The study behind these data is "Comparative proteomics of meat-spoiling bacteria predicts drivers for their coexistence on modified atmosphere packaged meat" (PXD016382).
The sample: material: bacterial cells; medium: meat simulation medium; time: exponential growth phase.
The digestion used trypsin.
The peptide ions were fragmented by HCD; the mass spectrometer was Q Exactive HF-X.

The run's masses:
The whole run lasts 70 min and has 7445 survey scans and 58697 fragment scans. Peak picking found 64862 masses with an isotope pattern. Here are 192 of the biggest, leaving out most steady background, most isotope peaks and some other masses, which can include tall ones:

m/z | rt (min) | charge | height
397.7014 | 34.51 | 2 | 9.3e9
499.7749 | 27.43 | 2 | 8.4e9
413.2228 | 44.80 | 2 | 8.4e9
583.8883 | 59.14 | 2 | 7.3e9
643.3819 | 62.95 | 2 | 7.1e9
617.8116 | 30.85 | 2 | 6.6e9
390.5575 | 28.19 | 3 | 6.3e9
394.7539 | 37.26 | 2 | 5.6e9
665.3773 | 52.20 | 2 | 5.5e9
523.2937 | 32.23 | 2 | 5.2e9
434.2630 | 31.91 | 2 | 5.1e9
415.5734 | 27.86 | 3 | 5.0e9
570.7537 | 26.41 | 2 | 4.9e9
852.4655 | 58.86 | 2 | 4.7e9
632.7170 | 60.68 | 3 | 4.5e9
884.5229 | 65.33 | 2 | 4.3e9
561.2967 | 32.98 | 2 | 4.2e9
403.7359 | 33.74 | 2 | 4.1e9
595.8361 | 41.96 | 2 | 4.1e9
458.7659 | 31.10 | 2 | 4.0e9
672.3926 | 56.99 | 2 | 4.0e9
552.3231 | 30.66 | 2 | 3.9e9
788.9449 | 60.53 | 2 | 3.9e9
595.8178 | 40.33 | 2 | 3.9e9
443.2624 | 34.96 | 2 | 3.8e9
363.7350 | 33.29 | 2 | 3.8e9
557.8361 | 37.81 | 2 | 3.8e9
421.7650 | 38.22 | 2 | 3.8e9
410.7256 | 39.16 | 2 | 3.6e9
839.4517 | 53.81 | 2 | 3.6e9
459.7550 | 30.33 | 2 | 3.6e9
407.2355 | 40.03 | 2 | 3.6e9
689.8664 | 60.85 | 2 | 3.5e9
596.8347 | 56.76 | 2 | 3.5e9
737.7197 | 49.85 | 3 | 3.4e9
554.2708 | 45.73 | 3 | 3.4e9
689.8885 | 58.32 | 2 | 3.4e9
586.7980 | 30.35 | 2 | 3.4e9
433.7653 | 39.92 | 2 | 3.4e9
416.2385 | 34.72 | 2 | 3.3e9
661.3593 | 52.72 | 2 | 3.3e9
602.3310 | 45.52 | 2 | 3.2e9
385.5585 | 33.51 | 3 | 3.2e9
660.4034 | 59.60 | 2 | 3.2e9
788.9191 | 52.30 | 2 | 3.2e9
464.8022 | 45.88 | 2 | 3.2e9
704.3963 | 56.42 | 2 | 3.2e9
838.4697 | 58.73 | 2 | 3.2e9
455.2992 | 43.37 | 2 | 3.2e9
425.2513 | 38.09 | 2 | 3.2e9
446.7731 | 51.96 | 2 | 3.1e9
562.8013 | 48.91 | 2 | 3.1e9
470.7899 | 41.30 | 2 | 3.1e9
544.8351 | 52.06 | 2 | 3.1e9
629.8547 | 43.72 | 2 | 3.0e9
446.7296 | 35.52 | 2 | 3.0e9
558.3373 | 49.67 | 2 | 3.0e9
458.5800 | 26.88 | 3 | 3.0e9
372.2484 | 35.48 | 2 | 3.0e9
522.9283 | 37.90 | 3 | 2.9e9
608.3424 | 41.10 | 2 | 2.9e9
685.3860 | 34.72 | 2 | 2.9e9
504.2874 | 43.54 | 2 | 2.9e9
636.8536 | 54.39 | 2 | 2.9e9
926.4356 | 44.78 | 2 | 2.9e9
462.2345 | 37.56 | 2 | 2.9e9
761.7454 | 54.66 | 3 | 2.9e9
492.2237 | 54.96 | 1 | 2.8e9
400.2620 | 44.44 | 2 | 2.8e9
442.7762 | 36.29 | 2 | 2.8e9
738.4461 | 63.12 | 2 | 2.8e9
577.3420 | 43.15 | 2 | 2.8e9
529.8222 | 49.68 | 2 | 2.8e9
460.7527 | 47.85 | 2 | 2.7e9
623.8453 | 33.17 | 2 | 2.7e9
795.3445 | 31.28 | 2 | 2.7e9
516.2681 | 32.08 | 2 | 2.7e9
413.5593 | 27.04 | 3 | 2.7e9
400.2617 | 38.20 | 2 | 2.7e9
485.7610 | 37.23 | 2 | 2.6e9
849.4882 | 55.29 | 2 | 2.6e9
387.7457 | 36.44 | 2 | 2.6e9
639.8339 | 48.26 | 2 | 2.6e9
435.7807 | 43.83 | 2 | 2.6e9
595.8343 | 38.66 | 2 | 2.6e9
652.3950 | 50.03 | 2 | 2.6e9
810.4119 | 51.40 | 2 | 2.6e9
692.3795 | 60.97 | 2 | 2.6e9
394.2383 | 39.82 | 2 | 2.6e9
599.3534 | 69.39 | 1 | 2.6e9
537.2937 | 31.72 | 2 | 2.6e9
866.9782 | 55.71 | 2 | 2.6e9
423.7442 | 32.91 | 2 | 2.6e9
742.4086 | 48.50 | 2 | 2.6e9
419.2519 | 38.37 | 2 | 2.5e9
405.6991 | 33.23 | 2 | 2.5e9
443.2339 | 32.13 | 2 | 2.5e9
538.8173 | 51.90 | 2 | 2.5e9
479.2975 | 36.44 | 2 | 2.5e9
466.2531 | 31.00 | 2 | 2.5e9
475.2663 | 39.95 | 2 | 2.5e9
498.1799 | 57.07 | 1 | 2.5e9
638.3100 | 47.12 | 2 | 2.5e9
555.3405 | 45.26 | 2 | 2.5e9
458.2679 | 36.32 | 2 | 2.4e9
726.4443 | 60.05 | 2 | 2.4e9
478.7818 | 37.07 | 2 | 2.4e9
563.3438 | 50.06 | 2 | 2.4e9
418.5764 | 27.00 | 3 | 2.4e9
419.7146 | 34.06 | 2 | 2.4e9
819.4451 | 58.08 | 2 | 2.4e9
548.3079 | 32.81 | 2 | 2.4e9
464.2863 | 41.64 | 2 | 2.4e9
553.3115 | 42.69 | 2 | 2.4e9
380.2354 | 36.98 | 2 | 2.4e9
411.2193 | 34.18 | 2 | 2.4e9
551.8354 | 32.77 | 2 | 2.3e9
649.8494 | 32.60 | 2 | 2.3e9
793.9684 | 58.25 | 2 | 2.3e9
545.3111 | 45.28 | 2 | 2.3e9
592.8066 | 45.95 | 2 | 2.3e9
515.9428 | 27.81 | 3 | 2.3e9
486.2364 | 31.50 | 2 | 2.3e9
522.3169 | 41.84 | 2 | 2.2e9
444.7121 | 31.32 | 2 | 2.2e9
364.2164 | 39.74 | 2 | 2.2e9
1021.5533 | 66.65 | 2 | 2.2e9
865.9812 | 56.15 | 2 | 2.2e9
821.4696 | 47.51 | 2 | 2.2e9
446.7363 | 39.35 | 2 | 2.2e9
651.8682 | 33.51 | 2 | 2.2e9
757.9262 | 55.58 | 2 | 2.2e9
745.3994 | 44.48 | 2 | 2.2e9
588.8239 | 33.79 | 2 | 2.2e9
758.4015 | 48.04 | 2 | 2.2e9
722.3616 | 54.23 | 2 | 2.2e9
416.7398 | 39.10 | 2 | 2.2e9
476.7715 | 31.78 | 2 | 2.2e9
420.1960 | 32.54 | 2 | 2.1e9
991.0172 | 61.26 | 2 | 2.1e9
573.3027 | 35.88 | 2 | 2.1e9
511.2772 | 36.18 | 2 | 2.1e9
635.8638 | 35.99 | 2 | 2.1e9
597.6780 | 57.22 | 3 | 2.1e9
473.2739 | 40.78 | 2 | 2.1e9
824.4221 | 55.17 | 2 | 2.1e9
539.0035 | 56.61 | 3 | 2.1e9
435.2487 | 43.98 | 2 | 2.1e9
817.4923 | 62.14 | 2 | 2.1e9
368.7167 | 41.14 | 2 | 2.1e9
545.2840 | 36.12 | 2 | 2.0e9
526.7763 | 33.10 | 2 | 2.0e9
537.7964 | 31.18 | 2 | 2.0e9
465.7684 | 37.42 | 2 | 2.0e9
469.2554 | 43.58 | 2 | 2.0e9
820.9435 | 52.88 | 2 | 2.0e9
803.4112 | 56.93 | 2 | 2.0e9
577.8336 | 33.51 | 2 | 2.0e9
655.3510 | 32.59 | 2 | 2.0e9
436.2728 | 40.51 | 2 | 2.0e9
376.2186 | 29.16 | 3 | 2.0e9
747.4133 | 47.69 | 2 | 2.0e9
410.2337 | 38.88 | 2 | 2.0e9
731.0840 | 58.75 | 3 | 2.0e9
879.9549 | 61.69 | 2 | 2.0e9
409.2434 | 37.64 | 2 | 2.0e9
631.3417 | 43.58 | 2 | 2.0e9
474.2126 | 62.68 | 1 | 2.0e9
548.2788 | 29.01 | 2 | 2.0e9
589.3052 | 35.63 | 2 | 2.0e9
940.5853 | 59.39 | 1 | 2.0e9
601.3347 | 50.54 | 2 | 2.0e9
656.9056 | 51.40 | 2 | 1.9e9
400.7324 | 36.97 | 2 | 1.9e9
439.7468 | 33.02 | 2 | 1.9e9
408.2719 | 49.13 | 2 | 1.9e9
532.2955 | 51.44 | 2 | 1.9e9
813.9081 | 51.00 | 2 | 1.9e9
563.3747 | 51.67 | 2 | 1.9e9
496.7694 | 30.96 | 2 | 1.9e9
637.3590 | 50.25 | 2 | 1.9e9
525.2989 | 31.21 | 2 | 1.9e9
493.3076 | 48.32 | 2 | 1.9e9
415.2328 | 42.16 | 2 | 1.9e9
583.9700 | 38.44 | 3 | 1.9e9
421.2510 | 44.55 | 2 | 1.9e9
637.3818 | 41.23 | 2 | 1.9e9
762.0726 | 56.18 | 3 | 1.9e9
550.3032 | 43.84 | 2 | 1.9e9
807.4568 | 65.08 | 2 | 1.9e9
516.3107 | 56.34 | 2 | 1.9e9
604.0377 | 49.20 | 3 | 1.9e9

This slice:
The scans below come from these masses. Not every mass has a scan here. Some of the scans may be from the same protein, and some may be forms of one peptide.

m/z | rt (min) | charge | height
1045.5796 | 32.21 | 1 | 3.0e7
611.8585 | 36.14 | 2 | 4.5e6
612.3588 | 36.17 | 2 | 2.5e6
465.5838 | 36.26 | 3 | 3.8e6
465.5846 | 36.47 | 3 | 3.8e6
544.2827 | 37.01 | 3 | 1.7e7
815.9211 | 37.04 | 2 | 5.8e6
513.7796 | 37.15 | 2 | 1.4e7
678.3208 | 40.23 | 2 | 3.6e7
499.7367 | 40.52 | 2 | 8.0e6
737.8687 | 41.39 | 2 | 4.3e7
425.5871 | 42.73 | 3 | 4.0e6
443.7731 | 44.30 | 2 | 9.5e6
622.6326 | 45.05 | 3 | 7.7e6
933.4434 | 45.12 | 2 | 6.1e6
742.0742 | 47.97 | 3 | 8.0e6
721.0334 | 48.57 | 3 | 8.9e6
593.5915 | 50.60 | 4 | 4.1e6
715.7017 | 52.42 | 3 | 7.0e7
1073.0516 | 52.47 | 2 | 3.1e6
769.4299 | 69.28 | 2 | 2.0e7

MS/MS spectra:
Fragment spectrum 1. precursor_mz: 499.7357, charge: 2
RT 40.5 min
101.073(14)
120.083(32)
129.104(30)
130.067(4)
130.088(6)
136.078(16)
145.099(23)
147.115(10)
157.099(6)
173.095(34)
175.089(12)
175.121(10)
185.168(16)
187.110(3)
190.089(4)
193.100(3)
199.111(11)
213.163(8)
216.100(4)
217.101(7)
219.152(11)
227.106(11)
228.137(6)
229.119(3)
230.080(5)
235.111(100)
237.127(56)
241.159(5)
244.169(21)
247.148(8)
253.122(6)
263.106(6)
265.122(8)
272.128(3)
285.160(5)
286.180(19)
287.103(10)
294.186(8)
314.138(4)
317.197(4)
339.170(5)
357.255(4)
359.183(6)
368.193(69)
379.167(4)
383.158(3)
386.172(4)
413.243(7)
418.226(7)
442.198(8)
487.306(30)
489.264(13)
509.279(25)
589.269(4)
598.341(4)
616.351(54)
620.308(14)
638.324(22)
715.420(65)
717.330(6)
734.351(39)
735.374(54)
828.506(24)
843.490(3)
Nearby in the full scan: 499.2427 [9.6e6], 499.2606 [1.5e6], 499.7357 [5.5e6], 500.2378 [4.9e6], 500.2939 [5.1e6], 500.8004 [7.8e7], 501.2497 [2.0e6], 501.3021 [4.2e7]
Putative peptide: TYNMAGWR
ID confidence: confident
Fragment assignments:
y1	175.121
y3	418.226
y4	489.264
y5	620.308
y6	734.351
b2	265.122
b3	379.167
y6-NH3	717.330
a2	237.127
immonium Y	136.078

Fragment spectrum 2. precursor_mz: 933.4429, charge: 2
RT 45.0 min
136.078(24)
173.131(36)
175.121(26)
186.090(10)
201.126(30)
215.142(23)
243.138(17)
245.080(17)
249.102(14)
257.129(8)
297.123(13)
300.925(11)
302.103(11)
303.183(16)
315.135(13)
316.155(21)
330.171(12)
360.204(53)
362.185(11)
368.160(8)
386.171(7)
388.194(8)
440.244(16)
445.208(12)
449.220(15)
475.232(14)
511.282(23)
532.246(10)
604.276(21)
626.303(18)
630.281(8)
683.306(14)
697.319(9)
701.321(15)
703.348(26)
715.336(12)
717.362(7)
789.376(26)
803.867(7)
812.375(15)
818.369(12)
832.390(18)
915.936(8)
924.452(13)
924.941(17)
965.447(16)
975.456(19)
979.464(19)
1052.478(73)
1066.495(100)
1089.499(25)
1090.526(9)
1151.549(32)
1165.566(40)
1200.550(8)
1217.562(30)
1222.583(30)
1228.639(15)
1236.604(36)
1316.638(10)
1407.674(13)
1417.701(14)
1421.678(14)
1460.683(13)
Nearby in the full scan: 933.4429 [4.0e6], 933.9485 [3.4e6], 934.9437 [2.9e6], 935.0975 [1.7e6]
Putative peptide: ELYGSVQNWYDAHQR
ID confidence: confident
Fragment assignments:
y1	175.121
y2	303.183
y3	440.244
y4	511.282
y5	626.303
y6	789.376
y7	975.456
y8	1089.499
y9	1217.562
y10	1316.638
y12	1460.683
y13(2+)	812.375
b2	243.138
y9-NH3	1200.550
y13-NH3(2+)	803.867
b3-H2O	388.194
b4-H2O	445.208
b5-H2O	532.246
b10-H2O	1222.583
a2	215.142
p-H2O(2+)	924.452
p-NH3(2+)	924.941
immonium Y	136.078

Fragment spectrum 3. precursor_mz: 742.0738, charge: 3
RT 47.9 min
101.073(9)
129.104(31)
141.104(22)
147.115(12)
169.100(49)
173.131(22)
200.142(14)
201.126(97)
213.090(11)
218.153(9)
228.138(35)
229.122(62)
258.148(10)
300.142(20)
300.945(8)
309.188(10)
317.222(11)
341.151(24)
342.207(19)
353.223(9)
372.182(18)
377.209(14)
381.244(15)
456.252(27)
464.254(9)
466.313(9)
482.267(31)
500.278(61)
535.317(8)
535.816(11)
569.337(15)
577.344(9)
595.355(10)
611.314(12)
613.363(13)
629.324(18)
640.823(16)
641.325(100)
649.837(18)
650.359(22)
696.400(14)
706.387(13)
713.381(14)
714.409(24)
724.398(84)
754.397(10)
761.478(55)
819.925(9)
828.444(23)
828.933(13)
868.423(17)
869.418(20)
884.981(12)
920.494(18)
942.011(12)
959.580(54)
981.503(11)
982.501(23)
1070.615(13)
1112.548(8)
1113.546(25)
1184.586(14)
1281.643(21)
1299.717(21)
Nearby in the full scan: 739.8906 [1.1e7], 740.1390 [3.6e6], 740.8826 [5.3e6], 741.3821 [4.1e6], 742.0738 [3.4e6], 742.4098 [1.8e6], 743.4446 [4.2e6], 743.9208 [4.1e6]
Putative peptide: DIINLGQGNPDQPTPPHIVAK
ID confidence: confident
Fragment assignments:
y1	147.115
y2	218.153
y3	317.222
y7	761.478
y7(2+)	381.244
y9	959.580
y12	1299.717
y12(2+)	650.359
y16(2+)	828.444
y17(2+)	884.981
y18(2+)	942.011
b2	229.122
b3	342.207
b4	456.252
b5	569.337
y1-H2O	129.104
y2-H2O	200.142
y10-NH3	1070.615
y10-H2O(2+)	535.317
y10-NH3(2+)	535.816
y16-NH3(2+)	819.925
a2	201.126
int. PDQ	341.151
immonium Q	101.073
Likely co-fragmented peptide: VTPAMLDNYVTEK (2+), giving y3 377.209, y7 868.423, y8 981.503, y9 1112.548

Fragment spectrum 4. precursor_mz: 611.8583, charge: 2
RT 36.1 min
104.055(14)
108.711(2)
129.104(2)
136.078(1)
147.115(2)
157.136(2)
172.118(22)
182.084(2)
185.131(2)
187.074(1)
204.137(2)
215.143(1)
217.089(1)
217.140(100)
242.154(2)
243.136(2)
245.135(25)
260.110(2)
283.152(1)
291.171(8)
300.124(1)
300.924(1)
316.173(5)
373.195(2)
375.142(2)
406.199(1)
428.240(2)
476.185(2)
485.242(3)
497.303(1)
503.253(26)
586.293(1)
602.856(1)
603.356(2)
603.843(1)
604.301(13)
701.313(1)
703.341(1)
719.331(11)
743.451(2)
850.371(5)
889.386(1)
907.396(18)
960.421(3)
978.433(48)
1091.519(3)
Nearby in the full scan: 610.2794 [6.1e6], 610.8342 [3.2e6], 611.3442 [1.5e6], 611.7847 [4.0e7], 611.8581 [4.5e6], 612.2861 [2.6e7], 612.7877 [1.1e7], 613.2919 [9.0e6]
Putative peptide: QTHLLNAIQGK
ID confidence: tentative
Fragment assignments:
y1	147.115
y2	204.137
y7	743.451
y9(2+)	497.303

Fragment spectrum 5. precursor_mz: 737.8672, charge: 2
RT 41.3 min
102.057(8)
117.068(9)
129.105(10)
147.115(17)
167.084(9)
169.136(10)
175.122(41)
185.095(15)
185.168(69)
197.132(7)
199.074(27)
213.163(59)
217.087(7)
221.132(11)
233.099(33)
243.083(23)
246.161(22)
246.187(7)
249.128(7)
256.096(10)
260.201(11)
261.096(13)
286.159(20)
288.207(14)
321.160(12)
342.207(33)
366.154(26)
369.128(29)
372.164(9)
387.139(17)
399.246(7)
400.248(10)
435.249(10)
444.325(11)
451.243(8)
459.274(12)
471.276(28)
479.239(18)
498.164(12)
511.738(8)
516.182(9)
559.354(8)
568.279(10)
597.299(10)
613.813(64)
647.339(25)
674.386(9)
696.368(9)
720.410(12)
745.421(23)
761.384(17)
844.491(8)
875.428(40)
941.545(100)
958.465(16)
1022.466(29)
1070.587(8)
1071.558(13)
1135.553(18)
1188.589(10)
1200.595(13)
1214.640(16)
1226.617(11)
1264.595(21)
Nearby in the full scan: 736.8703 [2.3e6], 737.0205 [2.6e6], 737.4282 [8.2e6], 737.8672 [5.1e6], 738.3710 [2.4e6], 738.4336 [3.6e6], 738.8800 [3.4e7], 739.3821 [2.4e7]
Putative peptide: EMGSEPVADDVVVK
ID confidence: confident
Fragment assignments:
y1	147.115
y2	246.187
y4	444.325
y5	559.354
y6	674.386
y7	745.421
y8	844.491
y9	941.545
y9(2+)	471.276
y10	1070.587
y12	1214.640
b2	261.096
y1-H2O	129.105
b2-H2O	243.083
b4-H2O	387.139
b5-H2O	516.182
a1	102.057
a2	233.099
int. PVADDV	597.299

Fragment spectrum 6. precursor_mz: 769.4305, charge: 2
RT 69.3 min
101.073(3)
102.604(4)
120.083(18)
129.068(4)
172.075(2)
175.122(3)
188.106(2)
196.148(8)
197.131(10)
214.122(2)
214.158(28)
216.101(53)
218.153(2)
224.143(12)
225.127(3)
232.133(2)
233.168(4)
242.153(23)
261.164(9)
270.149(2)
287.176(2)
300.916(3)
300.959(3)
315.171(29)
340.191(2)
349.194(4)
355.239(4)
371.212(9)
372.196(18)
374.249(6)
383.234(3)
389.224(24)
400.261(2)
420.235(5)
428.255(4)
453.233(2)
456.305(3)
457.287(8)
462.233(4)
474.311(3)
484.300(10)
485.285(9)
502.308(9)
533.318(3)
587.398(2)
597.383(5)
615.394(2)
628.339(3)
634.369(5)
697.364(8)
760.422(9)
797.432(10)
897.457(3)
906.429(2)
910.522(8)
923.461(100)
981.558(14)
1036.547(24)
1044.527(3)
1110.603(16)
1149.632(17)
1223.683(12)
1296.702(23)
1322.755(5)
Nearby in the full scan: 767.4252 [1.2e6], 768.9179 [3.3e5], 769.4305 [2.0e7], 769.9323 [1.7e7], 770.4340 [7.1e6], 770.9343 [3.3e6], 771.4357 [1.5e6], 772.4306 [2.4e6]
Putative peptide: TNVLEAIYTLAMAK
ID confidence: confident
Fragment assignments:
y2	218.153
y3	349.194
y4	420.235
y5	533.318
y6	634.369
y7	797.432
y8	910.522
y9	981.558
y10	1110.603
y11	1223.683
y12	1322.755
b2	216.101
b3	315.171
b4	428.255
b6	628.339
a2	188.106
a3	287.176
a4	400.261
p-H2O(2+)	760.422
Likely co-fragmented peptide: QLFLLPELMFMR (2+), giving y1 175.122, b2 242.153, b3 389.224, y3 453.233, b4 502.308, b5 615.394, y5 697.364, y7 923.461, y8 1036.547, y9 1149.632, y10 1296.702

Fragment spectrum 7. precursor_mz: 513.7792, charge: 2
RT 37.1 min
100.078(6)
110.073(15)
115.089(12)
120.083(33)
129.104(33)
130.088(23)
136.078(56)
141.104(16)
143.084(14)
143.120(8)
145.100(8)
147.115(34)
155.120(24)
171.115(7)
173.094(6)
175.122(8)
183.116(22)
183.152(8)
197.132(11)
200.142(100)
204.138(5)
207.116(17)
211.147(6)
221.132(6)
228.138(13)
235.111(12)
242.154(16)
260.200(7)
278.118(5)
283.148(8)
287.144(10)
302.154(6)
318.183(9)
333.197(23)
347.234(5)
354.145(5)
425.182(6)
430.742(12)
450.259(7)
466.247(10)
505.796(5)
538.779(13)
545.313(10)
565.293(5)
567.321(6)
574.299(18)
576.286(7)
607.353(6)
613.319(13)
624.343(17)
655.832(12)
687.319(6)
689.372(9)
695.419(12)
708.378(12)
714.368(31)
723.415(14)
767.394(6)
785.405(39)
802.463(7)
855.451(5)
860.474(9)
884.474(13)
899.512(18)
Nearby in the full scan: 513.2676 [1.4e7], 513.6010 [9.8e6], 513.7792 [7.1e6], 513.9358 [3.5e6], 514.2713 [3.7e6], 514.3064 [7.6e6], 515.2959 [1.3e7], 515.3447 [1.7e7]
Putative peptide: AAVATFYQR
ID confidence: confident
Fragment assignments:
y1	175.122
y3	466.247
y4	613.319
y5	714.368
y6	785.405
y7	884.474
b2	143.084
b3	242.154
y6-H2O	767.394
a2	115.089
immonium F	120.083
immonium Y	136.078
Likely co-fragmented peptide: NIYASEHVYNSIK (3+), giving y1 147.115, b2 228.138, y2 260.200, y3 347.234, y5 624.343, y6 723.415, y7 860.474

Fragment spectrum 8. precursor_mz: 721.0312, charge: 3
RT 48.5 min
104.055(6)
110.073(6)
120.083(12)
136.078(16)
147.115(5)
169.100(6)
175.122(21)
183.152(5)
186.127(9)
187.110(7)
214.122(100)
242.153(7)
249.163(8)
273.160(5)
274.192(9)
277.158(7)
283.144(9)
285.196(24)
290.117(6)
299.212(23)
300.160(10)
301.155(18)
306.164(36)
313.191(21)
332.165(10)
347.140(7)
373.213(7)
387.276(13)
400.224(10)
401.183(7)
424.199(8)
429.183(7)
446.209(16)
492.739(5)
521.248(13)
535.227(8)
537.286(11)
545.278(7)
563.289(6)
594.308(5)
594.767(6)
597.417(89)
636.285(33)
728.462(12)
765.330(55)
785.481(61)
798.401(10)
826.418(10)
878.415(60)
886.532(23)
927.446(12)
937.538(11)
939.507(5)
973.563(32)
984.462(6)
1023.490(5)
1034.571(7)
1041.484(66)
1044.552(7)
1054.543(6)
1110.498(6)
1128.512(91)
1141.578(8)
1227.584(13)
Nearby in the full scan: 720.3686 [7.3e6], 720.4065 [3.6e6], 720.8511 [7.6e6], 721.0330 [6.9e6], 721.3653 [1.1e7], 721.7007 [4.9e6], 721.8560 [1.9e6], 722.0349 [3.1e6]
Putative peptide: ATNHLGGFEGGM(ox)STGMPIIVR
ID confidence: confident
Fragment assignments:
y1	175.122
y2	274.192
y3	387.276
y5	597.417
y5(2+)	299.212
y6	728.462
y7	785.481
y8	886.532
y9	973.563
b4	424.199
b5	537.286
b6	594.308
b8	798.401
b9	927.446
b10	984.462
b10(2+)	492.739
b11	1041.484
b11(2+)	521.248
b12(2+)	594.767
immonium M	104.055
immonium H	110.073
immonium F	120.083
Likely co-fragmented peptide: GGVVSYLETNDMR (2+), giving b3 214.122, y2 306.164, b4 313.191, b5 400.224, b6 563.289, y5 636.285, y6 765.330, y7 878.415, y9 1128.512, y10 1227.584

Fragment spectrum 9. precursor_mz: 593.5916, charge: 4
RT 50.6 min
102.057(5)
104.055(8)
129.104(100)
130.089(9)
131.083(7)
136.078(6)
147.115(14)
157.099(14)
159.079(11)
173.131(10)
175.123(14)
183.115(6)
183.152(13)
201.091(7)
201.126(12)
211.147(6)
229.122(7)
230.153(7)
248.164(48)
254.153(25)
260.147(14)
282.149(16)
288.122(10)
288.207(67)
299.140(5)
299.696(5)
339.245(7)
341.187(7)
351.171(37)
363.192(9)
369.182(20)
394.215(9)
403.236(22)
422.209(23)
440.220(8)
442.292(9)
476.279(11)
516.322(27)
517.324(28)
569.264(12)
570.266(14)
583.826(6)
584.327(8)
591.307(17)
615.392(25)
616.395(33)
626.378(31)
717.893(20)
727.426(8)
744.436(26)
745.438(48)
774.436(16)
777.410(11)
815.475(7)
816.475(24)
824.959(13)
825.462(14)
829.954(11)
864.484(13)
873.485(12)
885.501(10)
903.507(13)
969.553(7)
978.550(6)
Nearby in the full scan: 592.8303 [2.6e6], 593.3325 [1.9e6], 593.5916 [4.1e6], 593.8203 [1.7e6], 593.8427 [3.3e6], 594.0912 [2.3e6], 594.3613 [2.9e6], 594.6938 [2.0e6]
Putative peptide: GVMKPIPTLYRPLQSVDIDTK
ID confidence: confident
Fragment assignments:
y1	147.115
y2	248.164
y3	363.192
y4	476.279
y5	591.307
y7	777.410
y12(2+)	717.893
y13(2+)	774.436
y14(2+)	824.959
y15(2+)	873.485
y17(2+)	978.550
b2	157.099
b6	626.378
y1-NH3	130.089
y2-H2O	230.153
y15-H2O(2+)	864.484
y17-H2O(2+)	969.553
a2	129.104
a3	260.147
int. KPI	339.245
immonium M	104.055
immonium Y	136.078
y14(2+) isotope	825.462

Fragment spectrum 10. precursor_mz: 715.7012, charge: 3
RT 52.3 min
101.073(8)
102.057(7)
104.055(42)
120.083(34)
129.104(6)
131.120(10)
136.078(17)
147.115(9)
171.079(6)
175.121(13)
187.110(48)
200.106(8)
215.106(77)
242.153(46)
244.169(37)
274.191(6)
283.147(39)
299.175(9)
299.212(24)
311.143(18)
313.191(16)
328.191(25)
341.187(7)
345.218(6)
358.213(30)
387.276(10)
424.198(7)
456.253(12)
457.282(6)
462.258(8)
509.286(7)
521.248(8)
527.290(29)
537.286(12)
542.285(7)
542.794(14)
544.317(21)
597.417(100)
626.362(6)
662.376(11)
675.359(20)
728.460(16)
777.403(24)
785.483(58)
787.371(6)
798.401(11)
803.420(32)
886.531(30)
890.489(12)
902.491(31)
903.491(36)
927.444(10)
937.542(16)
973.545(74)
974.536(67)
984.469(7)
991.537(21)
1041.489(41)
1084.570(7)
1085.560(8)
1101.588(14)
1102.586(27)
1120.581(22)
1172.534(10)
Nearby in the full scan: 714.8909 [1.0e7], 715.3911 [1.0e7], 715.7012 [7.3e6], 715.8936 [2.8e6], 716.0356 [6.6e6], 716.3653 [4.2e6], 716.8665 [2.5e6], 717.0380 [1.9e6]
Compared with scan 8, this peptide measures about 15.99 Da lighter. Shared peaks include that scan's y1, y2, y3, y5, y5(2+), y6, y7 and y8.
Putative peptide: ATNHLGGFEGGMSTGMPIIVR
ID confidence: confident
Fragment assignments:
y1	175.121
y2	274.191
y3	387.276
y5	597.417
y5(2+)	299.212
y6	728.460
y7	785.483
y8	886.531
b4	424.198
b5	537.286
b8	798.401
b9	927.444
b10	984.469
b11	1041.489
b11(2+)	521.248
b12	1172.534
immonium E	102.057
immonium M	104.055
immonium F	120.083
Likely co-fragmented peptide: DVLQAVQMSVNPK (2+), giving y1 147.115, b2 215.106, y2 244.169, b3 328.191, y3 358.213, b4 456.253, y4 457.282, b5 527.290, y5 544.317, b6 626.362, y6 675.359, y7 803.420, y8 902.491, y10 1101.588

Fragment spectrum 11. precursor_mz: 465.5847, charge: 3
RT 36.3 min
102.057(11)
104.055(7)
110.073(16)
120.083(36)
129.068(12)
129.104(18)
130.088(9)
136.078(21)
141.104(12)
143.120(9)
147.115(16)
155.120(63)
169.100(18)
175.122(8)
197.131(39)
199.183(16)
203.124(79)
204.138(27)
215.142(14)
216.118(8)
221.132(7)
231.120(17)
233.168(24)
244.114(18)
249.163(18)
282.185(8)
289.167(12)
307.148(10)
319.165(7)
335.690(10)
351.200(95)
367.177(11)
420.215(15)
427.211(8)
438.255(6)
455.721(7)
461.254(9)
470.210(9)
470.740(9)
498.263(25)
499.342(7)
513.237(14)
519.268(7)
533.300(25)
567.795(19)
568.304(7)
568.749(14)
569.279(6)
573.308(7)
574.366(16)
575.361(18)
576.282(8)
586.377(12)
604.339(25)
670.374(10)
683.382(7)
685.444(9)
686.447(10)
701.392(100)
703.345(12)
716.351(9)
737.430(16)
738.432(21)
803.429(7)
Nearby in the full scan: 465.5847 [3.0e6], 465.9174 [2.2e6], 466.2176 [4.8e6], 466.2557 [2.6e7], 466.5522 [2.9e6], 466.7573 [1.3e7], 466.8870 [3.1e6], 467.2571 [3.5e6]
Putative peptide: LFPPHNIN(deam)GTAGR
ID confidence: leaning
Fragment assignments:
y1	175.122
y5	461.254
y6	576.282
y9(2+)	470.740
y10(2+)	519.268
y11(2+)	567.795
a2	233.168
immonium H	110.073
immonium F	120.083

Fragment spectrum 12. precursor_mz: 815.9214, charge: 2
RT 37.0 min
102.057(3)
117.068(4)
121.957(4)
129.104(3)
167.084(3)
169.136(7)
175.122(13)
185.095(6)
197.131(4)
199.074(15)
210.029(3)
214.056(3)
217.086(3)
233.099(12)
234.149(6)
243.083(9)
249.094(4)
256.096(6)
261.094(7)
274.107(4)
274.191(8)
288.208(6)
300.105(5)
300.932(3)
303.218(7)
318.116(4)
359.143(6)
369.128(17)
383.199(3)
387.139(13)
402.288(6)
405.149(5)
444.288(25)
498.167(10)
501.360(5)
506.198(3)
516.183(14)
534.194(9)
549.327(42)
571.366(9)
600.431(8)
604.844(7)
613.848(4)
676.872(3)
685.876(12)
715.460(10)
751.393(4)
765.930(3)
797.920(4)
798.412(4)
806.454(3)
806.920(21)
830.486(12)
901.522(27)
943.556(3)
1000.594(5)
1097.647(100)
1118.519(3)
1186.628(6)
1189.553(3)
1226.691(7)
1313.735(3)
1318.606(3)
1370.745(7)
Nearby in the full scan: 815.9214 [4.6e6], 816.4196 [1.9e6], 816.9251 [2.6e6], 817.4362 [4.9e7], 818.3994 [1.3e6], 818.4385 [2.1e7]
Relative to scan 5, this peptide measures about 156.11 Da heavier. The peaks in common include that scan's b2. Shifted by that mass: that scan's y1 to 303.218 (y2 here), y2 to 402.288 (y3 here), y4 to 600.431 (y5 here), y5 to 715.460 (y6 here), y6 to 830.486 (y7 here).
Putative peptide: EMGSEPVADDVVVKR
ID confidence: confident
Fragment assignments:
y1	175.122
y2	303.218
y3	402.288
y4	501.360
y5	600.431
y6	715.460
y7	830.486
y8	901.522
y9	1000.594
y10	1097.647
y10(2+)	549.327
y11	1226.691
y11(2+)	613.848
y12	1313.735
y13	1370.745
y13(2+)	685.876
y14(2+)	751.393
b2	261.094
b3	318.116
b4	405.149
b5	534.194
y11-H2O(2+)	604.844
y13-H2O(2+)	676.872
b2-H2O	243.083
b3-H2O	300.105
b4-H2O	387.139
b5-H2O	516.183
a1	102.057
a2	233.099
a5	506.198
p-H2O(2+)	806.920
int. PV-CO	169.136
int. PV	197.131
int. SE-H2O	199.074
int. SE	217.086
int. GSE-H2O	256.096
int. GSE	274.107
int. PVAD	383.199

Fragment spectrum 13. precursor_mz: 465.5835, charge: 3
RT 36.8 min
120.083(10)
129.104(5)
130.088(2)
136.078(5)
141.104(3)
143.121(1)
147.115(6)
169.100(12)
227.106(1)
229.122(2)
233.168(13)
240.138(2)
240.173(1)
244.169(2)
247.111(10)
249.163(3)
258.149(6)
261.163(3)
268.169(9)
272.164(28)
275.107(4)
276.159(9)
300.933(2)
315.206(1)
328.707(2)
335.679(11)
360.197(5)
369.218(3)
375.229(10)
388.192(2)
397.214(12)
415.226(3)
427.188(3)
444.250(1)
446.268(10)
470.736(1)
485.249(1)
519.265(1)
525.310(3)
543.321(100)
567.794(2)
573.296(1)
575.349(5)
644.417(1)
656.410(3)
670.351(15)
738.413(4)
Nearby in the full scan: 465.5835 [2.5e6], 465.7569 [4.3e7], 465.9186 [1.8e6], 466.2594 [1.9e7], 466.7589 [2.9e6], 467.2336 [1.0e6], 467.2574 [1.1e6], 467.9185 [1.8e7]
Putative peptide: no peptide assigned

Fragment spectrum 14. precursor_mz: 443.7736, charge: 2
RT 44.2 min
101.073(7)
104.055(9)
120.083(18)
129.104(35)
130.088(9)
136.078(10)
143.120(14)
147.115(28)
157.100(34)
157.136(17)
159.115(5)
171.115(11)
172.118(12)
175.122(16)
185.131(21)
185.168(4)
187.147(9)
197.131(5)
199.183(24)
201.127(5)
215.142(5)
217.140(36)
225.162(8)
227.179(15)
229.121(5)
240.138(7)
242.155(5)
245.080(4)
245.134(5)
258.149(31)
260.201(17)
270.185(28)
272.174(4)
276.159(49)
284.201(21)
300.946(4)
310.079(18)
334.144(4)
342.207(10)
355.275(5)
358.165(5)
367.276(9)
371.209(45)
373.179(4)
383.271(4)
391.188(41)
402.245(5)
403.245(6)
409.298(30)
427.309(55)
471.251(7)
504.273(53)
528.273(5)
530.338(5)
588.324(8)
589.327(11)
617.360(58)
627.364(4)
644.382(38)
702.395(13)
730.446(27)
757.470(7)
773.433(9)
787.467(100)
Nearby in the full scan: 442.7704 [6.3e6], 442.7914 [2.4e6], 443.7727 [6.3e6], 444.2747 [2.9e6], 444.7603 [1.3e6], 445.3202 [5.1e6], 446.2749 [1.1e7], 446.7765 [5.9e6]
Putative peptide: VGLLIDEK
ID confidence: confident
Fragment assignments:
y1	147.115
y2	276.159
y3	391.188
y4	504.273
y5	617.360
y6	730.446
y7	787.467
b2	157.100
b3	270.185
b4	383.271
y1-NH3	130.088
y2-H2O	258.149
y3-H2O	373.179
a2	129.104
a4	355.275
int. GL-CO	143.120
int. GL	171.115
int. LL-CO	199.183
int. ID-CO	201.127
int. LL	227.179
int. ID	229.121
int. DE	245.080
int. GLL	284.201
int. LID	342.207
int. IDE	358.165
int. LIDE	471.251

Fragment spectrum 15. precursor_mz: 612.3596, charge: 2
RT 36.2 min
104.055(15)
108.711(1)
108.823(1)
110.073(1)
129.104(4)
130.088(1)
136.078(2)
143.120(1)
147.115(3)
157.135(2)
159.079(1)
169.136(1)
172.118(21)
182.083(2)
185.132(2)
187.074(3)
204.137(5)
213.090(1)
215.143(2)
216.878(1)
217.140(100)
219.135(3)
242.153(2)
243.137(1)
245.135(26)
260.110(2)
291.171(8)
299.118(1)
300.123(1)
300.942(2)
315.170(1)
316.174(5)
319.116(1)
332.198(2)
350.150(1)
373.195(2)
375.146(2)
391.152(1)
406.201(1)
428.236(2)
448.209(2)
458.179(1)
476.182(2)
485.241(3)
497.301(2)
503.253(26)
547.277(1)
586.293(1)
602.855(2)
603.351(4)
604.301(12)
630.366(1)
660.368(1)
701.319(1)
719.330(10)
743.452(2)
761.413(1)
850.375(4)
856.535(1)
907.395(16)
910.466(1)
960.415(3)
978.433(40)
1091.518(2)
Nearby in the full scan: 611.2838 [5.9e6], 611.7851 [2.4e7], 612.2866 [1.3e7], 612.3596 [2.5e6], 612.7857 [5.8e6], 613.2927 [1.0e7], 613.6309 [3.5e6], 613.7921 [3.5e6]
Putative peptide: QTHLLNAIQGK via the M+1 peak
ID confidence: fairly confident
Fragment assignments:
y1	147.115
y2	204.137
y3	332.198
y6	630.366
y7	743.452
y8	856.535
y9(2+)	497.301
y1-H2O	129.104
y1-NH3	130.088
y3-NH3	315.170
b2-NH3	213.090
b3-NH3	350.150
p-H2O(2+)	602.855
immonium H	110.073
p-H2O(2+) isotope	603.351

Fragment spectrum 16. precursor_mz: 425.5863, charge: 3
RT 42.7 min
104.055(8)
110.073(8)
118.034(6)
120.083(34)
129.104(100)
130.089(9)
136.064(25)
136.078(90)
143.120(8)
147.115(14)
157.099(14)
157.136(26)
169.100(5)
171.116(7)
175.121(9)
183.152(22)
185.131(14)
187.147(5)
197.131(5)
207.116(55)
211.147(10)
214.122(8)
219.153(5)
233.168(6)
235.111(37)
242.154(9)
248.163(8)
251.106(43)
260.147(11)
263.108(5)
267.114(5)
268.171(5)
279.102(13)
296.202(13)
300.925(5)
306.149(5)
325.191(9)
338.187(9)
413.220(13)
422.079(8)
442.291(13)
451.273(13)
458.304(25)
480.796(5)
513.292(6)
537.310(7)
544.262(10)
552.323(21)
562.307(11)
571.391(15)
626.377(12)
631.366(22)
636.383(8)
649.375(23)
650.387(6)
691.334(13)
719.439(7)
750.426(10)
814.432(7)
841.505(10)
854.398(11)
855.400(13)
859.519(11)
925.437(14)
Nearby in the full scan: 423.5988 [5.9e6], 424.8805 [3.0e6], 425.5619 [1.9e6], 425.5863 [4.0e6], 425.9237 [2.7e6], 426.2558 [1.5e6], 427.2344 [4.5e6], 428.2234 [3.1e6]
Relative to scan 9, this peptide measures about 1096.60 Da lighter. The peaks in common include that scan's b2 and b6. Shifted by that mass, divided by the ion's charge: that scan's y15(2+) to 325.191 (y5(2+) here).
Putative peptide: GVMKPIPTLYR
ID confidence: confident
Fragment assignments:
y1	175.121
y2	338.187
y3	451.273
y4	552.323
y5	649.375
y5(2+)	325.191
y7	859.519
b2	157.099
b5	513.292
b6	626.377
y5-H2O	631.366
y7-H2O	841.505
a2	129.104
a3	260.147
immonium M	104.055
immonium Y	136.078

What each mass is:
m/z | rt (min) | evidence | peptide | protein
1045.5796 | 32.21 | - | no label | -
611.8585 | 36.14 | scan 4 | QTHLLNAIQGK (only a guess) | recF, if the peptide is right
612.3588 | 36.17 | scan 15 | QTHLLNAIQGK via the M+1 peak | recF
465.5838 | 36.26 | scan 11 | LFPPHNIN(deam)GTAGR (uncertain) | pncA, if the peptide is right
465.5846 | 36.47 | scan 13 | no label | -
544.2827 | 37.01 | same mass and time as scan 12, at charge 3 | EMGSEPVADDVVVKR | aroC
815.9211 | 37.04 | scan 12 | EMGSEPVADDVVVKR | aroC
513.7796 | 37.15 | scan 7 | AAVATFYQR | Pyridoxal phosphate-dependent aminotransferase (A0A1D2LZ97)
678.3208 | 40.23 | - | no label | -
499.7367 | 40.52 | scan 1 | TYNMAGWR | Pyridoxal phosphate-dependent aminotransferase (A0A1D2LZ97)
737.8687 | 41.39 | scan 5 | EMGSEPVADDVVVK | aroC
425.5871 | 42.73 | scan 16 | GVMKPIPTLYR | aroC
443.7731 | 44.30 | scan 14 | VGLLIDEK | Pyridoxal phosphate-dependent aminotransferase (A0A1D2LZ97)
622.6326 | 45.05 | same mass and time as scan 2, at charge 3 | ELYGSVQNWYDAHQR | pncA
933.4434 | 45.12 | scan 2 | ELYGSVQNWYDAHQR | pncA
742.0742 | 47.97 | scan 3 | DIINLGQGNPDQPTPPHIVAK | Pyridoxal phosphate-dependent aminotransferase (A0A1D2LZ97)
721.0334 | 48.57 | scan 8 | ATNHLGGFEGGM(ox)STGMPIIVR | aroC
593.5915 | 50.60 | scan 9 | GVMKPIPTLYRPLQSVDIDTK | aroC
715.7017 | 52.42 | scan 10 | ATNHLGGFEGGMSTGMPIIVR | aroC
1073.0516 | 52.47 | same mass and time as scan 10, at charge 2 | ATNHLGGFEGGMSTGMPIIVR | aroC
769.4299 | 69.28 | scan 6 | TNVLEAIYTLAMAK | recF

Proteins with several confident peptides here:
- Scans 1, 3, 7 and 14: 4 peptides of Pyridoxal phosphate-dependent aminotransferase (CNY62_01705, A0A1D2LZ97). These scans cover residues 31-51, 75-83, 239-246 and 365-372 of its 388 residues.
- Scans 5, 8, 9, 10, 12 and 16: 5 peptides of Chorismate synthase (aroC, A0A1D2LVS9). These scans cover residues 87-101 and 288-329 of its 389 residues.
- Scans 6 and 15: 2 peptides of DNA replication and repair protein RecF (recF, A0A1D2LGQ6). These scans cover residues 37-50 and 331-341 of its 383 residues. Scan 4 may belong here too.